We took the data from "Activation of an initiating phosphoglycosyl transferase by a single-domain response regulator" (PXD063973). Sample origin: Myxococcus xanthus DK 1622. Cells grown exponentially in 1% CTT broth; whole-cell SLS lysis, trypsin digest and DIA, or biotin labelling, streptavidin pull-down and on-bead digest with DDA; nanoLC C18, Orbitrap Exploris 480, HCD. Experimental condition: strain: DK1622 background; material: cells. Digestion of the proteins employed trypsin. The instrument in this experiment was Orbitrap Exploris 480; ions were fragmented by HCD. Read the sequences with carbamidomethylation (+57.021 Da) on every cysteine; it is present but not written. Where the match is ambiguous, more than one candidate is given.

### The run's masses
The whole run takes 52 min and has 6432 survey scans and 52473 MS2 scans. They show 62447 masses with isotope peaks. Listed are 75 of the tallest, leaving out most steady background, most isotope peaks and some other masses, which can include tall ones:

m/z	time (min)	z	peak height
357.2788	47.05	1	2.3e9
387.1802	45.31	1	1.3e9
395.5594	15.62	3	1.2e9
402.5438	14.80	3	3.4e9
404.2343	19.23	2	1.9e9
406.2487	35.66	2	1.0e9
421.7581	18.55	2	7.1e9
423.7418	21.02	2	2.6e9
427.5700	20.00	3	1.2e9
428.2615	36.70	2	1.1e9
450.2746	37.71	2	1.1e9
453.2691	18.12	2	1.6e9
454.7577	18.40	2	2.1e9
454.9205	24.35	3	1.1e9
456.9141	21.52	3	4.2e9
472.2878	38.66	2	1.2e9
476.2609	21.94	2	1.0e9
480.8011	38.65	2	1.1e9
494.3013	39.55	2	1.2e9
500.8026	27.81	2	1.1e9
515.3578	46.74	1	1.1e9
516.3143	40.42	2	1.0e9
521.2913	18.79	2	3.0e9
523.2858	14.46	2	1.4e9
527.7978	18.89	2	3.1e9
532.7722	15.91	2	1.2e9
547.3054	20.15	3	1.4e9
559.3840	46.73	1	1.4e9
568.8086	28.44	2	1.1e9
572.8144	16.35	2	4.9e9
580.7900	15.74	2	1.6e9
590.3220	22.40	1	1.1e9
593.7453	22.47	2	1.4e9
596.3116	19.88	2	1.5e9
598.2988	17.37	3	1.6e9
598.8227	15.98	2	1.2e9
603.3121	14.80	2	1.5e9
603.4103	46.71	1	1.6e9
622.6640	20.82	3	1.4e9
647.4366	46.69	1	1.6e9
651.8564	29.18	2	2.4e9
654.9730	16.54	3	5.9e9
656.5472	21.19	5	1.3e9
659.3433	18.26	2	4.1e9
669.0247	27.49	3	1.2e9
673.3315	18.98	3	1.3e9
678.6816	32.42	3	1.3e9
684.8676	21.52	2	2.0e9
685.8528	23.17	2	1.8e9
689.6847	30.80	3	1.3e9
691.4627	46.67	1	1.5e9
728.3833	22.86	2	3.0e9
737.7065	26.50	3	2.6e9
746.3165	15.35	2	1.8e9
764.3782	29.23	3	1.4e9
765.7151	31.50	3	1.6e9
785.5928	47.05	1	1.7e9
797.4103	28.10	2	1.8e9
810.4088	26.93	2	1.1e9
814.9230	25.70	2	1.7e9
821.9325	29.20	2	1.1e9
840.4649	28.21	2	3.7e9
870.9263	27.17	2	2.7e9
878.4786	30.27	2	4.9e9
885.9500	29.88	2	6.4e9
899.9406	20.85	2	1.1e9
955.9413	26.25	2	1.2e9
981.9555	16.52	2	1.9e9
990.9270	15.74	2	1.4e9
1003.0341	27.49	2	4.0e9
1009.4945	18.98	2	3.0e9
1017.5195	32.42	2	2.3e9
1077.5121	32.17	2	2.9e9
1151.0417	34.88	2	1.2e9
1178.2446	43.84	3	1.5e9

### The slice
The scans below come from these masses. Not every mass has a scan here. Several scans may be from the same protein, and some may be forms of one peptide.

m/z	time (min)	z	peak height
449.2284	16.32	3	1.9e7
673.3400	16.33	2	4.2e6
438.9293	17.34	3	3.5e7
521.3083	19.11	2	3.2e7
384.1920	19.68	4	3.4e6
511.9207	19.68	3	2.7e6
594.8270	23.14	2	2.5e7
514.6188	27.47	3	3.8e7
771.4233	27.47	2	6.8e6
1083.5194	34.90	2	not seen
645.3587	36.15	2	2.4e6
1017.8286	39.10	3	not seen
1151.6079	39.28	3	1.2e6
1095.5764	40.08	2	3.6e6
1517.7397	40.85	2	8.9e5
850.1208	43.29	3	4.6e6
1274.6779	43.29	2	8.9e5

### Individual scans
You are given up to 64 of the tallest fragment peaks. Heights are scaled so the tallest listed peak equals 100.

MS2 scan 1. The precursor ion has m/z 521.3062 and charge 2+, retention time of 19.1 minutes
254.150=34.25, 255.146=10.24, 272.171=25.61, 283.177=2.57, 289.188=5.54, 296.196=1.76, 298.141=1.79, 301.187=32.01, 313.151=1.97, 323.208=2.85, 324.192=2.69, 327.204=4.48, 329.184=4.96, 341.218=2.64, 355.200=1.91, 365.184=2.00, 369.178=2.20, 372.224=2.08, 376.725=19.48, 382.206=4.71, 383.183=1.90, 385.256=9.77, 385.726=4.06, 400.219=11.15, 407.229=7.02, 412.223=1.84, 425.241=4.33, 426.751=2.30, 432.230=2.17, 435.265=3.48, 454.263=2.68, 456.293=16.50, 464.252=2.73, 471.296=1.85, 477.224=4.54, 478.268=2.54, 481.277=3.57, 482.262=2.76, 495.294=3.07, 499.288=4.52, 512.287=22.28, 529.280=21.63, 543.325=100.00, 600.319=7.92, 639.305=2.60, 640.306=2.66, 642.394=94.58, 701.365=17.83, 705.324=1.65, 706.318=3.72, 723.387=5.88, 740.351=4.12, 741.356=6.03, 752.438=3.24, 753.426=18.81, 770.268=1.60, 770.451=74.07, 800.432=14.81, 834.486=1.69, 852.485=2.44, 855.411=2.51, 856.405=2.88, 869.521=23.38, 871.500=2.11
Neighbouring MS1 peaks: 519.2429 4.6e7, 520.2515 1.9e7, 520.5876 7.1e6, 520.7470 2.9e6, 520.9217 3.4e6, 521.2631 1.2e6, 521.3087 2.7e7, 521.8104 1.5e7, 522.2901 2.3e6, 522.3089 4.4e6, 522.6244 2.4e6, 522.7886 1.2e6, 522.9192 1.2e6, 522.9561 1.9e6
Fragment assignments:
mz,ion
254.150,b3-H2O
255.146,y2-NH3
272.171,y2
327.204,int. VQV
329.184,int. TVQ
372.224,a4
376.725,y7-H2O^2
382.206,b4-H2O
385.256,y3
385.726,y7^2
400.219,b4
426.751,y8-NH3^2
435.265,y8^2
456.293,y4
471.296,a5
481.277,b5-H2O
482.262,b5-NH3
499.288,b5
543.325,y5
642.394,y6
869.521,y8
Peptide: ATVQVSALPR [almost certain, 99%]
Probably co-isolated: QLVTAPMPGK [z=2] - y3 301.187, b3 341.218, y4 432.230, y5 529.280, y6 600.319, y7 701.365, y8 800.432

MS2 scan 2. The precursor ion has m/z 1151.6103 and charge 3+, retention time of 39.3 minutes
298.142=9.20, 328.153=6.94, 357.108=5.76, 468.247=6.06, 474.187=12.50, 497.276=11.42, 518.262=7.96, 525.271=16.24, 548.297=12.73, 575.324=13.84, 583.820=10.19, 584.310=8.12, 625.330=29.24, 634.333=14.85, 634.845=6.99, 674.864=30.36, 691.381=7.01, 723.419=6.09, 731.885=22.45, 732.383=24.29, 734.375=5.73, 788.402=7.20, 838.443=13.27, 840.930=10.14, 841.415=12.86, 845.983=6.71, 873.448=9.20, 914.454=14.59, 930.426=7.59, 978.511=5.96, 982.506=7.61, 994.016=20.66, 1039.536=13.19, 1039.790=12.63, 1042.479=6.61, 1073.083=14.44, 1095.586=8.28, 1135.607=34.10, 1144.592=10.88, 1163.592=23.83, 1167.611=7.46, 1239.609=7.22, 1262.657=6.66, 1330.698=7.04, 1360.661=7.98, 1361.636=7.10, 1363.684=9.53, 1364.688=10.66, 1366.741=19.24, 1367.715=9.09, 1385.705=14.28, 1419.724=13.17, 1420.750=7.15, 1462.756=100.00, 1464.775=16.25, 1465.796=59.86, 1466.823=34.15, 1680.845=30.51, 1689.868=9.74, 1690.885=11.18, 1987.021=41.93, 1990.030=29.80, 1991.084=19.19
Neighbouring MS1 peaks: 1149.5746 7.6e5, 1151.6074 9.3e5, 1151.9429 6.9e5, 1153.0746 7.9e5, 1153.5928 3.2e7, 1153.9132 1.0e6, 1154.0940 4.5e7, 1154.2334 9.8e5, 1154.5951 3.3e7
Fragment assignments:
mz,ion
298.142,int. PEA
328.153,int. PTE
525.271,int. PEAGGL
548.297,b10^2
583.820,b11^2
625.330,b12-H2O^2
634.333,b12^2
674.864,b13-H2O^2
691.381,y7
731.885,y14^2
732.383,y14^2 13C
838.443,y8
873.448,b17-NH3^2
982.506,b9
994.016,y20^2
1095.586,b10
1135.607,y11
1262.657,y26-NH3^2
1366.741,b13
1462.756,y14
1465.796,b14
1689.868,y17
1690.885,y17 13C
1987.021,y20
1990.030,b20
Peptide: TRDPQLAEALATVVPEAGGLPTEPTVFSLTTGGR isolated at M+1 [highly likely, 90%]

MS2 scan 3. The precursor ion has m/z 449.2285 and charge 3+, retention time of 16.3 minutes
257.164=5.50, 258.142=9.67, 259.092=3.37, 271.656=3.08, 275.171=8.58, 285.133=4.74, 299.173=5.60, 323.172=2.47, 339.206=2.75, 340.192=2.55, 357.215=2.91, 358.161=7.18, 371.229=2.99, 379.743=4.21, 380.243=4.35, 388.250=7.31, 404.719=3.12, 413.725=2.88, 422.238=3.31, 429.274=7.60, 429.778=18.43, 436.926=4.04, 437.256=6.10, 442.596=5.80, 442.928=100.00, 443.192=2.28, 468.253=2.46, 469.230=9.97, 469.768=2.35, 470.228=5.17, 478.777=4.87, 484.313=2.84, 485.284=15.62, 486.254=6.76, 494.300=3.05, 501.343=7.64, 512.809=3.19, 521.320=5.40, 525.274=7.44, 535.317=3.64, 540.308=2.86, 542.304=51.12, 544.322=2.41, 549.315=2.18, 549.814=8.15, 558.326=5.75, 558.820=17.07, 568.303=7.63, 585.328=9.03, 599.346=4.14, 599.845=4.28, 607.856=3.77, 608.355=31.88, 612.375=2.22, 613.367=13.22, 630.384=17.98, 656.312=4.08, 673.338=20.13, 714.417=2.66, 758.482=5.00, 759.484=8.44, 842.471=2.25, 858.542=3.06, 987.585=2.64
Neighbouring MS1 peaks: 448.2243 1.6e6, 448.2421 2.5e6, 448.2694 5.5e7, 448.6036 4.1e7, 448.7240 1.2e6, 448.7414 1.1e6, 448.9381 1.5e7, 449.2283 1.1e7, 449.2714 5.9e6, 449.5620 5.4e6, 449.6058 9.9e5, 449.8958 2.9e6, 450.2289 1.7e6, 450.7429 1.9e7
Fragment assignments:
mz,ion
257.164,y2-NH3
271.656,y5^2
468.253,y4-NH3
485.284,y4
525.274,b5-NH3
542.304,b5
656.312,b6-NH3
673.338,b6
Peptide: AKIDNMMGPNVR [highly likely, 90%]
Probably co-isolated: KVEEVKELLQK [z=3] - y2 275.171, b3 357.215, b4 486.254, y4 501.343, b5 585.328, y5 630.384, y6 758.482

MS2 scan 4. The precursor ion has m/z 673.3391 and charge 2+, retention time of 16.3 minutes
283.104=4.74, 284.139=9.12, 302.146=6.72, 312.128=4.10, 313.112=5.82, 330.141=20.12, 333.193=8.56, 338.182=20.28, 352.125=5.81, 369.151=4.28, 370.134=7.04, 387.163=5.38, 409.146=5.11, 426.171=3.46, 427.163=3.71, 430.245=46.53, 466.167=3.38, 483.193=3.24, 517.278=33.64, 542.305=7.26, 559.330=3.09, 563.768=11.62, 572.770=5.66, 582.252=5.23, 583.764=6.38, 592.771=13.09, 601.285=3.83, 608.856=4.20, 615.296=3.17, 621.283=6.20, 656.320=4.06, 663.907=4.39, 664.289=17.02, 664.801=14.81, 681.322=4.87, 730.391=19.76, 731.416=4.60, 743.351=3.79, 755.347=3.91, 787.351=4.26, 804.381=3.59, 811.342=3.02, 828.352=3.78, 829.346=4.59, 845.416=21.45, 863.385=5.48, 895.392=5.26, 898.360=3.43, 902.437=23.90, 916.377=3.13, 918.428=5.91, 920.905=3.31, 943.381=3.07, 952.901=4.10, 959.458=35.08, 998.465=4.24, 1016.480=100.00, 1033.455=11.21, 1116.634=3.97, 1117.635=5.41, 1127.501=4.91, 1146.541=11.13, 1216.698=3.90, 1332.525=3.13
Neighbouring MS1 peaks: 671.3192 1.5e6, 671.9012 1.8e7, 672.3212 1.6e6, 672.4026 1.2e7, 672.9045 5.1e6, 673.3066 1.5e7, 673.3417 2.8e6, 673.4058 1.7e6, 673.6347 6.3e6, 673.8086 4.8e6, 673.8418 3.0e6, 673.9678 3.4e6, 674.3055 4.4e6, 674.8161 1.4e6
Fragment assignments:
mz,ion
542.305,y5
787.351,b7-NH3
804.381,b7
918.428,y8
1033.455,y9
1146.541,y10
Peptide: AKIDNMMGPNVR [highly likely, 90%]
Probably co-isolated: LDSELKNM(ox)QDM(ox)VEDYR [z=3] - y2 338.182, y4 582.252, y5 681.322, y6 828.352, y7 943.381, y10 1332.525

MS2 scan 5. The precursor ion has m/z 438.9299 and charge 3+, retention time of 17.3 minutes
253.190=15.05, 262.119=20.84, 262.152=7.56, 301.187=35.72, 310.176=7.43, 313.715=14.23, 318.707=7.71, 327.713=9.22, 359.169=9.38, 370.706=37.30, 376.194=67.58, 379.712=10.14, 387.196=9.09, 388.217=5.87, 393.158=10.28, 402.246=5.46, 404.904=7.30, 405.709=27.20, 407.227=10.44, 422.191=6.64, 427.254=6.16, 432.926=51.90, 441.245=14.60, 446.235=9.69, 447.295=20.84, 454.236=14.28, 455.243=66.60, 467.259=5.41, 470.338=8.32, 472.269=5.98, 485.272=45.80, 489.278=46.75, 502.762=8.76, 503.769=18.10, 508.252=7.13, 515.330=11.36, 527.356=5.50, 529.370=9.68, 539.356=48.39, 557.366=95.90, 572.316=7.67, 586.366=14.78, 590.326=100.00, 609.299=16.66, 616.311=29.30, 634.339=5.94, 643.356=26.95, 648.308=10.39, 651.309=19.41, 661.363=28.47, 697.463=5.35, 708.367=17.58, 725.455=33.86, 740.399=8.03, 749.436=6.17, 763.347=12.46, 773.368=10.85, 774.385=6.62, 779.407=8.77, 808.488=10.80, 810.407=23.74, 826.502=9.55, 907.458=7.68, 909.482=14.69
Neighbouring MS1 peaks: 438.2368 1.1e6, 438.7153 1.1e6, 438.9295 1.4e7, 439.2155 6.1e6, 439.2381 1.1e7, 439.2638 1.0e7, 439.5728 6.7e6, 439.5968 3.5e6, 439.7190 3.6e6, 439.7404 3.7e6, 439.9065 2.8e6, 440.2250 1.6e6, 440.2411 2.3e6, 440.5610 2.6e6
Fragment assignments: no assignments
Peptide: unknown
Seems to contain ions of: NFMPSPGK [z=2] - b2 262.119, y3 301.187, y4 388.217, b3 393.158, y5 485.272, y6 616.311

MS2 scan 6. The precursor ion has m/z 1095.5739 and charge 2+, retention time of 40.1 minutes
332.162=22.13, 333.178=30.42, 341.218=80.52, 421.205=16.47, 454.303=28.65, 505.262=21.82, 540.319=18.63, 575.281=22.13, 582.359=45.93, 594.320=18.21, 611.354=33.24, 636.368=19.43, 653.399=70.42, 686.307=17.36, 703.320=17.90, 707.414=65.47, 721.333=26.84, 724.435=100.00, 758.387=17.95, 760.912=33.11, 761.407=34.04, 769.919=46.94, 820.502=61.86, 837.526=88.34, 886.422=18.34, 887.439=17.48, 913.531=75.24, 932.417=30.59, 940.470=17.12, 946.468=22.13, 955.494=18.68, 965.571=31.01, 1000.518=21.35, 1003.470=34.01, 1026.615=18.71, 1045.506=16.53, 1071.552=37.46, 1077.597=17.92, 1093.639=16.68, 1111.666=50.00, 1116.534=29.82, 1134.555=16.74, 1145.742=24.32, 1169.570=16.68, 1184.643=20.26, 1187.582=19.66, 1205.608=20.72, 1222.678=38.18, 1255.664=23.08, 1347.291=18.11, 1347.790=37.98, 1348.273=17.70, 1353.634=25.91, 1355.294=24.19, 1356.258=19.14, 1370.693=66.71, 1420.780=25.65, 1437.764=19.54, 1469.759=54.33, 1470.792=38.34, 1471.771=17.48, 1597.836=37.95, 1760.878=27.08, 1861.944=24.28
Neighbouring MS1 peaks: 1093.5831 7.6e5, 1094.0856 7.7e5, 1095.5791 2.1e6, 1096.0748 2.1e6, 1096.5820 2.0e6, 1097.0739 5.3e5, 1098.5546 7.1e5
Fragment assignments:
mz,ion
333.178,y3
341.218,b3
421.205,int. TFTA
454.303,b4
505.262,y5
582.359,b5
636.368,b6-NH3
653.399,b6
707.414,b7-NH3
724.435,b7
820.502,b8-NH3
837.526,b8
965.571,b9
1093.639,b10
1222.678,b11
1353.634,y12
1437.764,b13
Peptide: LLNLQAAIQQESQTFTAISN [almost certain, 99%]

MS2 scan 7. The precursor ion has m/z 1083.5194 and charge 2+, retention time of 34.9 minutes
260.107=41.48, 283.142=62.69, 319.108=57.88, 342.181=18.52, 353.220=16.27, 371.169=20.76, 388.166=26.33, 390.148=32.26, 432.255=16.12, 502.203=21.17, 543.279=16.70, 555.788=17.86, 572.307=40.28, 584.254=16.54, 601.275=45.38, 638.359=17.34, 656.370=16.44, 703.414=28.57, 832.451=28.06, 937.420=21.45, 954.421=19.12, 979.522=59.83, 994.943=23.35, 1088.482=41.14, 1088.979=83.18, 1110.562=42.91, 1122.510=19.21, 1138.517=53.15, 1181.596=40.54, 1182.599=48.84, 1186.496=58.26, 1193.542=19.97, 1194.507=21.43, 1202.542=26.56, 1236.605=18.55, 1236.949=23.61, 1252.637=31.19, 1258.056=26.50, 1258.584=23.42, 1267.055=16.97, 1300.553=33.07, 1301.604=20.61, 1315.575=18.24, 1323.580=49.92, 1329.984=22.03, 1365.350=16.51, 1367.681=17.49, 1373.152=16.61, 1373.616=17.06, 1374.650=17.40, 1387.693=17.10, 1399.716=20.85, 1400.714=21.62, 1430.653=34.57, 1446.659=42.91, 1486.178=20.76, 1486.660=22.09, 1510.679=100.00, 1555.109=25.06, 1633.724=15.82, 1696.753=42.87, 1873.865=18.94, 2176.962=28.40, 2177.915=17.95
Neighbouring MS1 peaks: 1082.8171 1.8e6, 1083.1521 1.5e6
Fragment assignments: no assignments
Peptide: not identified
Seems to contain ions of: MQQNVNQQVGMDGGDEDFAAMFEASLKER [z=3] - b2 260.107, b3 388.166, y3 432.255, b5 601.275, y6 703.414, y7 832.451, y8 979.522, y9 1110.562, y10 1181.596, y11 1252.637

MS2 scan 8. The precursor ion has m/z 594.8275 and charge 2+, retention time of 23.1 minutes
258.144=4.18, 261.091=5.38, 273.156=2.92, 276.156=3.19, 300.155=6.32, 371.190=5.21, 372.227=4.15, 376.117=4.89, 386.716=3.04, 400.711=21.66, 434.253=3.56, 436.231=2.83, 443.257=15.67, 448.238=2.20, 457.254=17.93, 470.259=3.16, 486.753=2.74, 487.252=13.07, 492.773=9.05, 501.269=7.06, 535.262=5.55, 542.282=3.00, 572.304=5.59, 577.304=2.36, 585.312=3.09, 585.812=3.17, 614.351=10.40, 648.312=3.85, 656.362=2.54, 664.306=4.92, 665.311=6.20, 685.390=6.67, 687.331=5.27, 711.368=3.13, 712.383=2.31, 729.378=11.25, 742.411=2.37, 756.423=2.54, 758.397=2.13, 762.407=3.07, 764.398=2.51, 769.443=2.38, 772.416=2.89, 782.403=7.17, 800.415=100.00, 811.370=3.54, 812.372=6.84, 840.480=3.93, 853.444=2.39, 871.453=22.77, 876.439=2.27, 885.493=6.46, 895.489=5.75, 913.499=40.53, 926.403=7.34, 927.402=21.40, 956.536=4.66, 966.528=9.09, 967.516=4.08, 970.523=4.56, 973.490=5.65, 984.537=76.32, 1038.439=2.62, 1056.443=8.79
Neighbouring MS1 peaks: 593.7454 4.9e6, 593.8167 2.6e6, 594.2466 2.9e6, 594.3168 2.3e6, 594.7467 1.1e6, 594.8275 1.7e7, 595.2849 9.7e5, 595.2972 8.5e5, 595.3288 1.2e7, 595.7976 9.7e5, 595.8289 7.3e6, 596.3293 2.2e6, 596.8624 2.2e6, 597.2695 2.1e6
Fragment assignments:
mz,ion
258.144,y3-H2O
273.156,b3
276.156,y3
300.155,int. IDA
371.190,int. DAIA
372.227,b4
400.711,b8^2
457.254,b9^2
492.773,b10^2
501.269,b5
614.351,b6
711.368,b7-H2O
729.378,b7
772.416,a8
782.403,b8-H2O
800.415,b8
895.489,b9-H2O
913.499,b9
956.536,a10
966.528,b10-H2O
967.516,b10-NH3
984.537,b10
Peptide: GSKVEIDAIAVS [almost certain, 99%]
Probably co-isolated: MEDFESSWR [z=2] - b2 261.091, b3 376.117, y4 535.262, y5 664.306, y6 811.370, y7 926.403

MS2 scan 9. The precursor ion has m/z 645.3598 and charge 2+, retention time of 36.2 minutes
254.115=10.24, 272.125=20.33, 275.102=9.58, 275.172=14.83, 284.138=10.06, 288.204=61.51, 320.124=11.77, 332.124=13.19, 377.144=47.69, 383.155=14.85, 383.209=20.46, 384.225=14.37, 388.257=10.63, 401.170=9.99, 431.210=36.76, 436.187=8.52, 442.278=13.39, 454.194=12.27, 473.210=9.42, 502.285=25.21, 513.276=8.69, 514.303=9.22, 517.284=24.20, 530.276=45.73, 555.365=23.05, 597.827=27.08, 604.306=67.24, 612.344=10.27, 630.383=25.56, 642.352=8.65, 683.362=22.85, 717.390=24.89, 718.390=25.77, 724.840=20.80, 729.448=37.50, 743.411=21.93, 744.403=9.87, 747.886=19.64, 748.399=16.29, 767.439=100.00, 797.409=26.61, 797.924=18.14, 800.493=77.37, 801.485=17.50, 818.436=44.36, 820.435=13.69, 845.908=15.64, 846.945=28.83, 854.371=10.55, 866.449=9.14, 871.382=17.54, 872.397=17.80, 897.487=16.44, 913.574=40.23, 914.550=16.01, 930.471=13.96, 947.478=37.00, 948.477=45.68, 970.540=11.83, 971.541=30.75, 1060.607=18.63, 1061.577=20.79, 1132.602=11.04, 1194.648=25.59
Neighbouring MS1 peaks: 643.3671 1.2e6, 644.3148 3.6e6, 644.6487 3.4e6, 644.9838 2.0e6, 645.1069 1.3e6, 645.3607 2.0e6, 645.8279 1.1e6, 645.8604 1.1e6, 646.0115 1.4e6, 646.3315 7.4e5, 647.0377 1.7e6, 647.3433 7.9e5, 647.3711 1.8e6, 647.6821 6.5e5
Fragment assignments:
mz,ion
275.172,y2
377.144,b3
388.257,y3
473.210,b4-NH3
630.383,y5
729.448,y6
800.493,y7
913.574,y8
Peptide: DNFLAVLELQK [almost certain, 99%]
Probably co-isolated: EAAEAAEQALETLSNDIR [z=3] - b3 272.125, y2 288.204, b4 401.170, y5 604.306, y6 717.390, y7 818.436, b9 871.382, y8 947.478

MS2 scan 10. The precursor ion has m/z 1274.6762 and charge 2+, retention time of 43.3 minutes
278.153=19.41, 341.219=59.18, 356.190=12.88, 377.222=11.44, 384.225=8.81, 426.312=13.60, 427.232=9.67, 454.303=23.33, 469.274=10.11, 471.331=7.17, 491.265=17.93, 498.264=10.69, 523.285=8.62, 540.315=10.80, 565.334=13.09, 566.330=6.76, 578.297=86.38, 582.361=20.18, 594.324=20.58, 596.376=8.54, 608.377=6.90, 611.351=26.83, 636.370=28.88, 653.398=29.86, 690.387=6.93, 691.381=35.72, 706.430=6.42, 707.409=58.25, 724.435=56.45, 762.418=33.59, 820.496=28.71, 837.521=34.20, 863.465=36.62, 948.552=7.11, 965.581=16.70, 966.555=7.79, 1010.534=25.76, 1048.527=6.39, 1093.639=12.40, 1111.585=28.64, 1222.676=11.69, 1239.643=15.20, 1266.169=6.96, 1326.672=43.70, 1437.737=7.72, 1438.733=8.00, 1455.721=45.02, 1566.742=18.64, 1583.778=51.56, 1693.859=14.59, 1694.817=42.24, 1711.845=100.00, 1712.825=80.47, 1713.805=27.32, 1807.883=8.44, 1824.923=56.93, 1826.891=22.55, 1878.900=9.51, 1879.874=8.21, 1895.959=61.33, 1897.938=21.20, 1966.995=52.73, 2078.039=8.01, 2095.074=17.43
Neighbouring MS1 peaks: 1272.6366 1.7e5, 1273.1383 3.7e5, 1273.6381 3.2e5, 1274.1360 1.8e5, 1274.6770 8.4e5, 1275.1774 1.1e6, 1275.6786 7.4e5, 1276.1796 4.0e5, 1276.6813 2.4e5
Relative to scan 6, this peptide measures about 358.20 Da heavier. Shared peaks include scan 6's b4, b5, b6, b7, b8, b9, b10 and b11. Shifted by that mass: scan 6's y3 to 691.381 (y6 here), y5 to 863.465 (y8 here), y12 to 1711.845 (y15 here).
Fragment assignments:
mz,ion
278.153,y2
341.219,b3
377.222,y3
384.225,int. LQAA
427.232,int. NLQA
454.303,b4
469.274,int. LNLQ
491.265,y4
565.334,b5-NH3
578.297,y5
582.361,b5
636.370,b6-NH3
653.398,b6
691.381,y6
706.430,b7-H2O
707.409,b7-NH3
724.435,b7
762.418,y7
820.496,b8-NH3
837.521,b8
863.465,y8
948.552,b9-NH3
965.581,b9
1010.534,y9
1093.639,b10
1111.585,y10
1222.676,b11
1239.643,y11
1266.169,p-NH3^2
1326.672,y12
1455.721,y13
1566.742,y14-NH3
1583.778,y14
1694.817,y15-NH3
1711.845,y15
1807.883,y16-NH3
1824.923,y16
1895.959,y17
1966.995,y18
2078.039,y19-NH3
Peptide: LLNLQAAIQQESQTFTAISNVMK [almost certain, 99%]

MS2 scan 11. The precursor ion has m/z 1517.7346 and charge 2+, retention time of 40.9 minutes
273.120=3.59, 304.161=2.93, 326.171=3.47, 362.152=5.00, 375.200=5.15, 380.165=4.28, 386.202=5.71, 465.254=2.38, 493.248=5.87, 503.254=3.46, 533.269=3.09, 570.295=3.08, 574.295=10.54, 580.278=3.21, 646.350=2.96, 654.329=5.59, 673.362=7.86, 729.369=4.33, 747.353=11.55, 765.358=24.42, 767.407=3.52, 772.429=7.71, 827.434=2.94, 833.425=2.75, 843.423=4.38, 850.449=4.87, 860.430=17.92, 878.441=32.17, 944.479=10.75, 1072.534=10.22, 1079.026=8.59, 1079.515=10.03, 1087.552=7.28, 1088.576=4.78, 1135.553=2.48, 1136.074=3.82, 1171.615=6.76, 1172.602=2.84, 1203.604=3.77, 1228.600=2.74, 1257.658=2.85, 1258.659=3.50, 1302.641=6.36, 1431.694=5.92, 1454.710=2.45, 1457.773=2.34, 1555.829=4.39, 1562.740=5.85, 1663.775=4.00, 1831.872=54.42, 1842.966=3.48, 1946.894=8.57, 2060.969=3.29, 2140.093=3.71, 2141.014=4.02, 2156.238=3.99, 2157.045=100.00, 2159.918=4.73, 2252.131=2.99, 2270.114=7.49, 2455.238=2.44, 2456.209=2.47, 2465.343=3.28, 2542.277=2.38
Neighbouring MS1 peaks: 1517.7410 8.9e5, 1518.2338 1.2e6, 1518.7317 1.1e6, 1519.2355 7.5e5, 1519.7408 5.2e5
Fragment assignments:
mz,ion
273.120,int. SGQ
304.161,y2
326.171,int. PLD
362.152,b3-H2O
375.200,y3
380.165,b3
386.202,int. LSGQ
465.254,a4
493.248,b4
503.254,y4
574.295,y5
580.278,b5
673.362,y6
747.353,b7-H2O
765.358,b7
772.429,y7
850.449,a8
860.430,b8-H2O
878.441,b8
944.479,y9
1072.534,y10
1079.026,y20^2
1088.576,b10
1135.553,y21^2
1171.615,y11
1203.604,b11
1302.641,y12
1431.694,y13
1454.710,b14-H2O
1562.740,y14
1663.775,y15
1831.872,y17
1946.894,y18
2157.045,y20
2252.131,y21-H2O
2270.114,y21
2455.238,y23
Peptide: MTFLSGQIPLDPATMEMVQGDVVAQAER [almost certain, 99%]

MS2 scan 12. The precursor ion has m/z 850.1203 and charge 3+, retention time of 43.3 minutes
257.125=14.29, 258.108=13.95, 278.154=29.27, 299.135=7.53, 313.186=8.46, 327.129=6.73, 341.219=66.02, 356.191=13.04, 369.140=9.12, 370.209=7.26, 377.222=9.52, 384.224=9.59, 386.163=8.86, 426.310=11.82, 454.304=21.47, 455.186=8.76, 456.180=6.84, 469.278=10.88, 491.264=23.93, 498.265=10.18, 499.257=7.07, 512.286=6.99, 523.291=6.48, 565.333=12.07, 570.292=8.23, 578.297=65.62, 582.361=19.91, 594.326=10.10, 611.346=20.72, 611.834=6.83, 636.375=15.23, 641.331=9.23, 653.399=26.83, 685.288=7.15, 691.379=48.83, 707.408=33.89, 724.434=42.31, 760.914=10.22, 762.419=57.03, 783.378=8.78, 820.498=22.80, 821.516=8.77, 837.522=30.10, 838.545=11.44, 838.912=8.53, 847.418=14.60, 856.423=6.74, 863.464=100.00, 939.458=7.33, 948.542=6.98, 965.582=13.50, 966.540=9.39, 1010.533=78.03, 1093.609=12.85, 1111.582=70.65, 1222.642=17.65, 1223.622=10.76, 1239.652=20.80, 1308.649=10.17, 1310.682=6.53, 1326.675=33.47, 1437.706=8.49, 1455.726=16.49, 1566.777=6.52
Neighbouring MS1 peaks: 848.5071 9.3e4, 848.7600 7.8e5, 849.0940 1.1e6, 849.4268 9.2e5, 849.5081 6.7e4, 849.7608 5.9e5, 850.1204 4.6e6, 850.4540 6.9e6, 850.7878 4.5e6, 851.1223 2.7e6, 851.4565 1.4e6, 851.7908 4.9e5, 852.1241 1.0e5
Same neutral mass as scan 10, at another charge and at about the same time. The peaks in common include scan 10's y6, y7, y8, y9, y10, y11, y12 and y13.
Fragment assignments:
mz,ion
257.125,int. QQ
258.108,int. QE
278.154,y2
313.186,int. LQA
341.219,b3
356.191,int. NLQ
370.209,int. IQQ
377.222,y3
384.224,int. LQAA
426.310,a4
454.304,b4
469.278,int. LNLQ
491.264,y4
565.333,b5-NH3
578.297,y5
582.361,b5
636.375,b6-NH3
653.399,b6
691.379,y6
707.408,b7-NH3
724.434,b7
762.419,y7
783.378,y14-H2O^2
820.498,b8-NH3
837.522,b8
847.418,y15-H2O^2
856.423,y15^2
863.464,y8
948.542,b9-NH3
965.582,b9
1010.533,y9
1111.582,y10
1239.652,y11
1308.649,y12-H2O
1326.675,y12
1437.706,y13-H2O
1455.726,y13
Peptide: LLNLQAAIQQESQTFTAISNVMK [almost certain, 99%]

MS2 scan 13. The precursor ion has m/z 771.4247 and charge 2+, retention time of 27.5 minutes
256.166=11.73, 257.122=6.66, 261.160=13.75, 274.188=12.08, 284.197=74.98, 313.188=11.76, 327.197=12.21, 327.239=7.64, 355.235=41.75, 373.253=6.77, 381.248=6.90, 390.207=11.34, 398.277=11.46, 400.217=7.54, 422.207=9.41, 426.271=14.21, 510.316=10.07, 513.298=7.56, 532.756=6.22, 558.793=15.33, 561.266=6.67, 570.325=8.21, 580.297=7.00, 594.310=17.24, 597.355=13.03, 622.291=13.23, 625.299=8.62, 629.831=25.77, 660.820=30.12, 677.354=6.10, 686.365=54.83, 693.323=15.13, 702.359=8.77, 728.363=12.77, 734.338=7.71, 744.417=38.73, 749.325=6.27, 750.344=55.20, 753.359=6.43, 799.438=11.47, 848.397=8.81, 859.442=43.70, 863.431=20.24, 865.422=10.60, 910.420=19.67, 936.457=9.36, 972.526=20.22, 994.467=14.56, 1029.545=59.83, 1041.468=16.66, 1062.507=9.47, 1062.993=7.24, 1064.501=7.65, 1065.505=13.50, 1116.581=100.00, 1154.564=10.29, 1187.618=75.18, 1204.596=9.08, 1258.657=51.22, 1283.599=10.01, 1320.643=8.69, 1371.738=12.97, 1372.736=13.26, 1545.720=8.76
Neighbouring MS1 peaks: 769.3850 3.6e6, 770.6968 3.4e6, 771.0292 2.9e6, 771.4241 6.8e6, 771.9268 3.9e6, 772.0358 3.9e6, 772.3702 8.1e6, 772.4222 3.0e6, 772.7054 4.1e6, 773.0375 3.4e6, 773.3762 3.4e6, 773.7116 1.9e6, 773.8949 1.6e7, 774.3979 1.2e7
Fragment assignments:
mz,ion
256.166,int. LAA
274.188,y2
284.197,b3
327.239,a4
355.235,b4
373.253,y3
398.277,a5
426.271,b5
510.316,y4
513.298,b6
558.793,y10^2
570.325,b7
594.310,y11^2
629.831,y12^2
744.417,y6
859.442,y7
972.526,y8
1029.545,y9
1116.581,y10
1187.618,y11
1258.657,y12
1371.738,y13
1372.736,y13 13C
Peptide: AVLAASGLDFSHVVR [almost certain, 99%]
Probably co-isolated: LAGGFQQYAQGQAMLGAAEGM(ox)AK [z=3] - y4 422.207, y6 622.291, y7 693.323, b7 702.359, y8 750.344, y9 863.431, b8 865.422, b9 936.457, y10 994.467, y11 1065.505

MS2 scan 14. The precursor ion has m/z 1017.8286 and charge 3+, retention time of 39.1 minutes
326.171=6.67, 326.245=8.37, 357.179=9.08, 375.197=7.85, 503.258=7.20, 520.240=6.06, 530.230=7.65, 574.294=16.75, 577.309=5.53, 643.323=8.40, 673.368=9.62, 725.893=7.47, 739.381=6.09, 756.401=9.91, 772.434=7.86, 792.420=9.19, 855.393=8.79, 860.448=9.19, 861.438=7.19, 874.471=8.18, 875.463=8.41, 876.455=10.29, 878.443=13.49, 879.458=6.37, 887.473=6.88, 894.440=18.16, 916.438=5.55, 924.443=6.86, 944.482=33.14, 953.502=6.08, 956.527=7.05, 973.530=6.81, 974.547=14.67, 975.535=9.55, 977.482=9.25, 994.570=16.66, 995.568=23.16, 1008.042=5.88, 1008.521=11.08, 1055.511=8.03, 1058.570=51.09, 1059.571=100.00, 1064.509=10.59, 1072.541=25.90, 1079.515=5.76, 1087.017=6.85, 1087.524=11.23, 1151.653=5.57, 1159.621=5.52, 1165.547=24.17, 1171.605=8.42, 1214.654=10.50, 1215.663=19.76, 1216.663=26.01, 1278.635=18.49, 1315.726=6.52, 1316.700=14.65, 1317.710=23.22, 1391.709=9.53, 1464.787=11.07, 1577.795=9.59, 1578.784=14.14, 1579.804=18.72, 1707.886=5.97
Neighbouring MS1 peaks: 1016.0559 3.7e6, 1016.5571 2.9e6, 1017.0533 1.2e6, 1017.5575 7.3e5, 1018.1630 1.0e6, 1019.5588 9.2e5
Fragment assignments:
mz,ion
326.171,int. PLD
375.197,y3
503.258,y4
530.230,int. PATME
574.294,y5
577.309,y11-H2O^2
673.368,y6
772.434,y7
860.448,b8-H2O
878.443,b8
887.473,y8
924.443,y17^2
944.482,y9
1055.511,y10-NH3
1072.541,y10
1087.017,y20^2
1087.524,y20^2 13C
1171.605,y11
Peptide: MTFLSGQIPLDPATMEM(ox)VQGDVVAQAER isolated at M+1 [about even, 45%]; or MTFLSGQIPLDPATM(ox)EMVQGDVVAQAER isolated at M+1 [about even, 40%]
The site of the modification is ambiguous.

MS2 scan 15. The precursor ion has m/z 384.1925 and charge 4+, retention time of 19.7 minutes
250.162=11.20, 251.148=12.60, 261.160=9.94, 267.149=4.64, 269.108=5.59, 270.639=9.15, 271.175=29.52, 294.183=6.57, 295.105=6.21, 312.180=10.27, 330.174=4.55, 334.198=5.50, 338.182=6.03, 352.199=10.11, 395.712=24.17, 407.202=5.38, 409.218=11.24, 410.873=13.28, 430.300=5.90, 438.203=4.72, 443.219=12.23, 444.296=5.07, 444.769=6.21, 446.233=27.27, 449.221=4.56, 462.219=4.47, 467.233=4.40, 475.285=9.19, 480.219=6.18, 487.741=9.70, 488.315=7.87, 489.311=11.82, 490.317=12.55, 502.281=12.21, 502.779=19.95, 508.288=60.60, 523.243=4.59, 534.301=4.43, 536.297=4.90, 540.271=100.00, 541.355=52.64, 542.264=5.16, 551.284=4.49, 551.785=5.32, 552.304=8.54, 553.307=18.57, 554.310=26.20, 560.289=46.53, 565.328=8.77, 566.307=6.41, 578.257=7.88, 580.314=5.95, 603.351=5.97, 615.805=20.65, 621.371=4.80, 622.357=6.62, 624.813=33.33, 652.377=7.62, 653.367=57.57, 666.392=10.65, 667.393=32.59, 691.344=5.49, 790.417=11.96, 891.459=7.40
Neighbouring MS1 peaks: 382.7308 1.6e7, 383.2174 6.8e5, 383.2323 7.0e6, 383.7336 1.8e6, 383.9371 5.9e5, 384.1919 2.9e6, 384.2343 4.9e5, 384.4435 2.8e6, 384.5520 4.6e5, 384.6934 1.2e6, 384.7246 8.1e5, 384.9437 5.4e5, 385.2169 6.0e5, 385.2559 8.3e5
Fragment assignments:
mz,ion
269.108,int. MH
270.639,y4^2
312.180,y2
352.199,int. LTH
395.712,y6^2
443.219,y3
446.233,y7^2
502.779,y8^2
523.243,y4-NH3
540.271,y4
551.284,y9-H2O^2
551.785,y9-NH3^2
560.289,y9^2
615.805,y10-H2O^2
624.813,y10^2
653.367,y5
790.417,y6
891.459,y7
Peptide: IGDEDLTHLPMHR [almost certain, 99%]

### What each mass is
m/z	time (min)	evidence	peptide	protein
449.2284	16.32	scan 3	AKIDNMMGPNVR	Uncharacterized protein (Q1D9L9)
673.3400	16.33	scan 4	AKIDNMMGPNVR	Uncharacterized protein (Q1D9L9)
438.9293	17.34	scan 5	unknown	-
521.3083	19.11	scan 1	ATVQVSALPR	dfrA
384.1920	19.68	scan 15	IGDEDLTHLPMHR	Lipopolysaccharide export system ATP-binding protein LptB (Q1DDF2)
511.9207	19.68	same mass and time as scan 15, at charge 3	IGDEDLTHLPMHR	Lipopolysaccharide export system ATP-binding protein LptB (Q1DDF2)
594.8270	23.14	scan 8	GSKVEIDAIAVS	dfrA
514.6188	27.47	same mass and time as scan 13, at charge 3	AVLAASGLDFSHVVR	dfrA
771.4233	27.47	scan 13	AVLAASGLDFSHVVR	dfrA
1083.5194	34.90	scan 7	unknown	-
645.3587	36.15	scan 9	DNFLAVLELQK	Lipopolysaccharide export system ATP-binding protein LptB (Q1DDF2)
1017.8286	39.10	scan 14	MTFLSGQIPLDPATMEM(ox)VQGDVVAQAER isolated at M+1 (site uncertain)	dfrA
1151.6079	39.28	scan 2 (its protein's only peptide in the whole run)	TRDPQLAEALATVVPEAGGLPTEPTVFSLTTGGR isolated at M+1	histidine kinase (Q1DCL6) (rests on one peptide)
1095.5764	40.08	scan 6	LLNLQAAIQQESQTFTAISN	Uncharacterized protein (Q1D9L9)
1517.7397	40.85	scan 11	MTFLSGQIPLDPATMEMVQGDVVAQAER	dfrA
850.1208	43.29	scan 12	LLNLQAAIQQESQTFTAISNVMK	Uncharacterized protein (Q1D9L9)
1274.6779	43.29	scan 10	LLNLQAAIQQESQTFTAISNVMK	Uncharacterized protein (Q1D9L9)

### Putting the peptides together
- Scans 1, 8, 11, 13 and 14: 4 peptides of Protein DfrA (dfrA, O52178). These scans cover residues 32-59, 66-80 and 110-131 of its 131 residues.
- Scans 3, 4, 6, 10 and 12: 3 peptides of Uncharacterized protein (MXAN_2434, Q1D9L9). These scans cover residues 2-13 and 152-174 of its 188 residues.
- Scans 9 and 15: 2 peptides of Lipopolysaccharide export system ATP-binding protein LptB (MXAN_1060, Q1DDF2). These scans cover residues 64-76 and 99-109 of its 247 residues.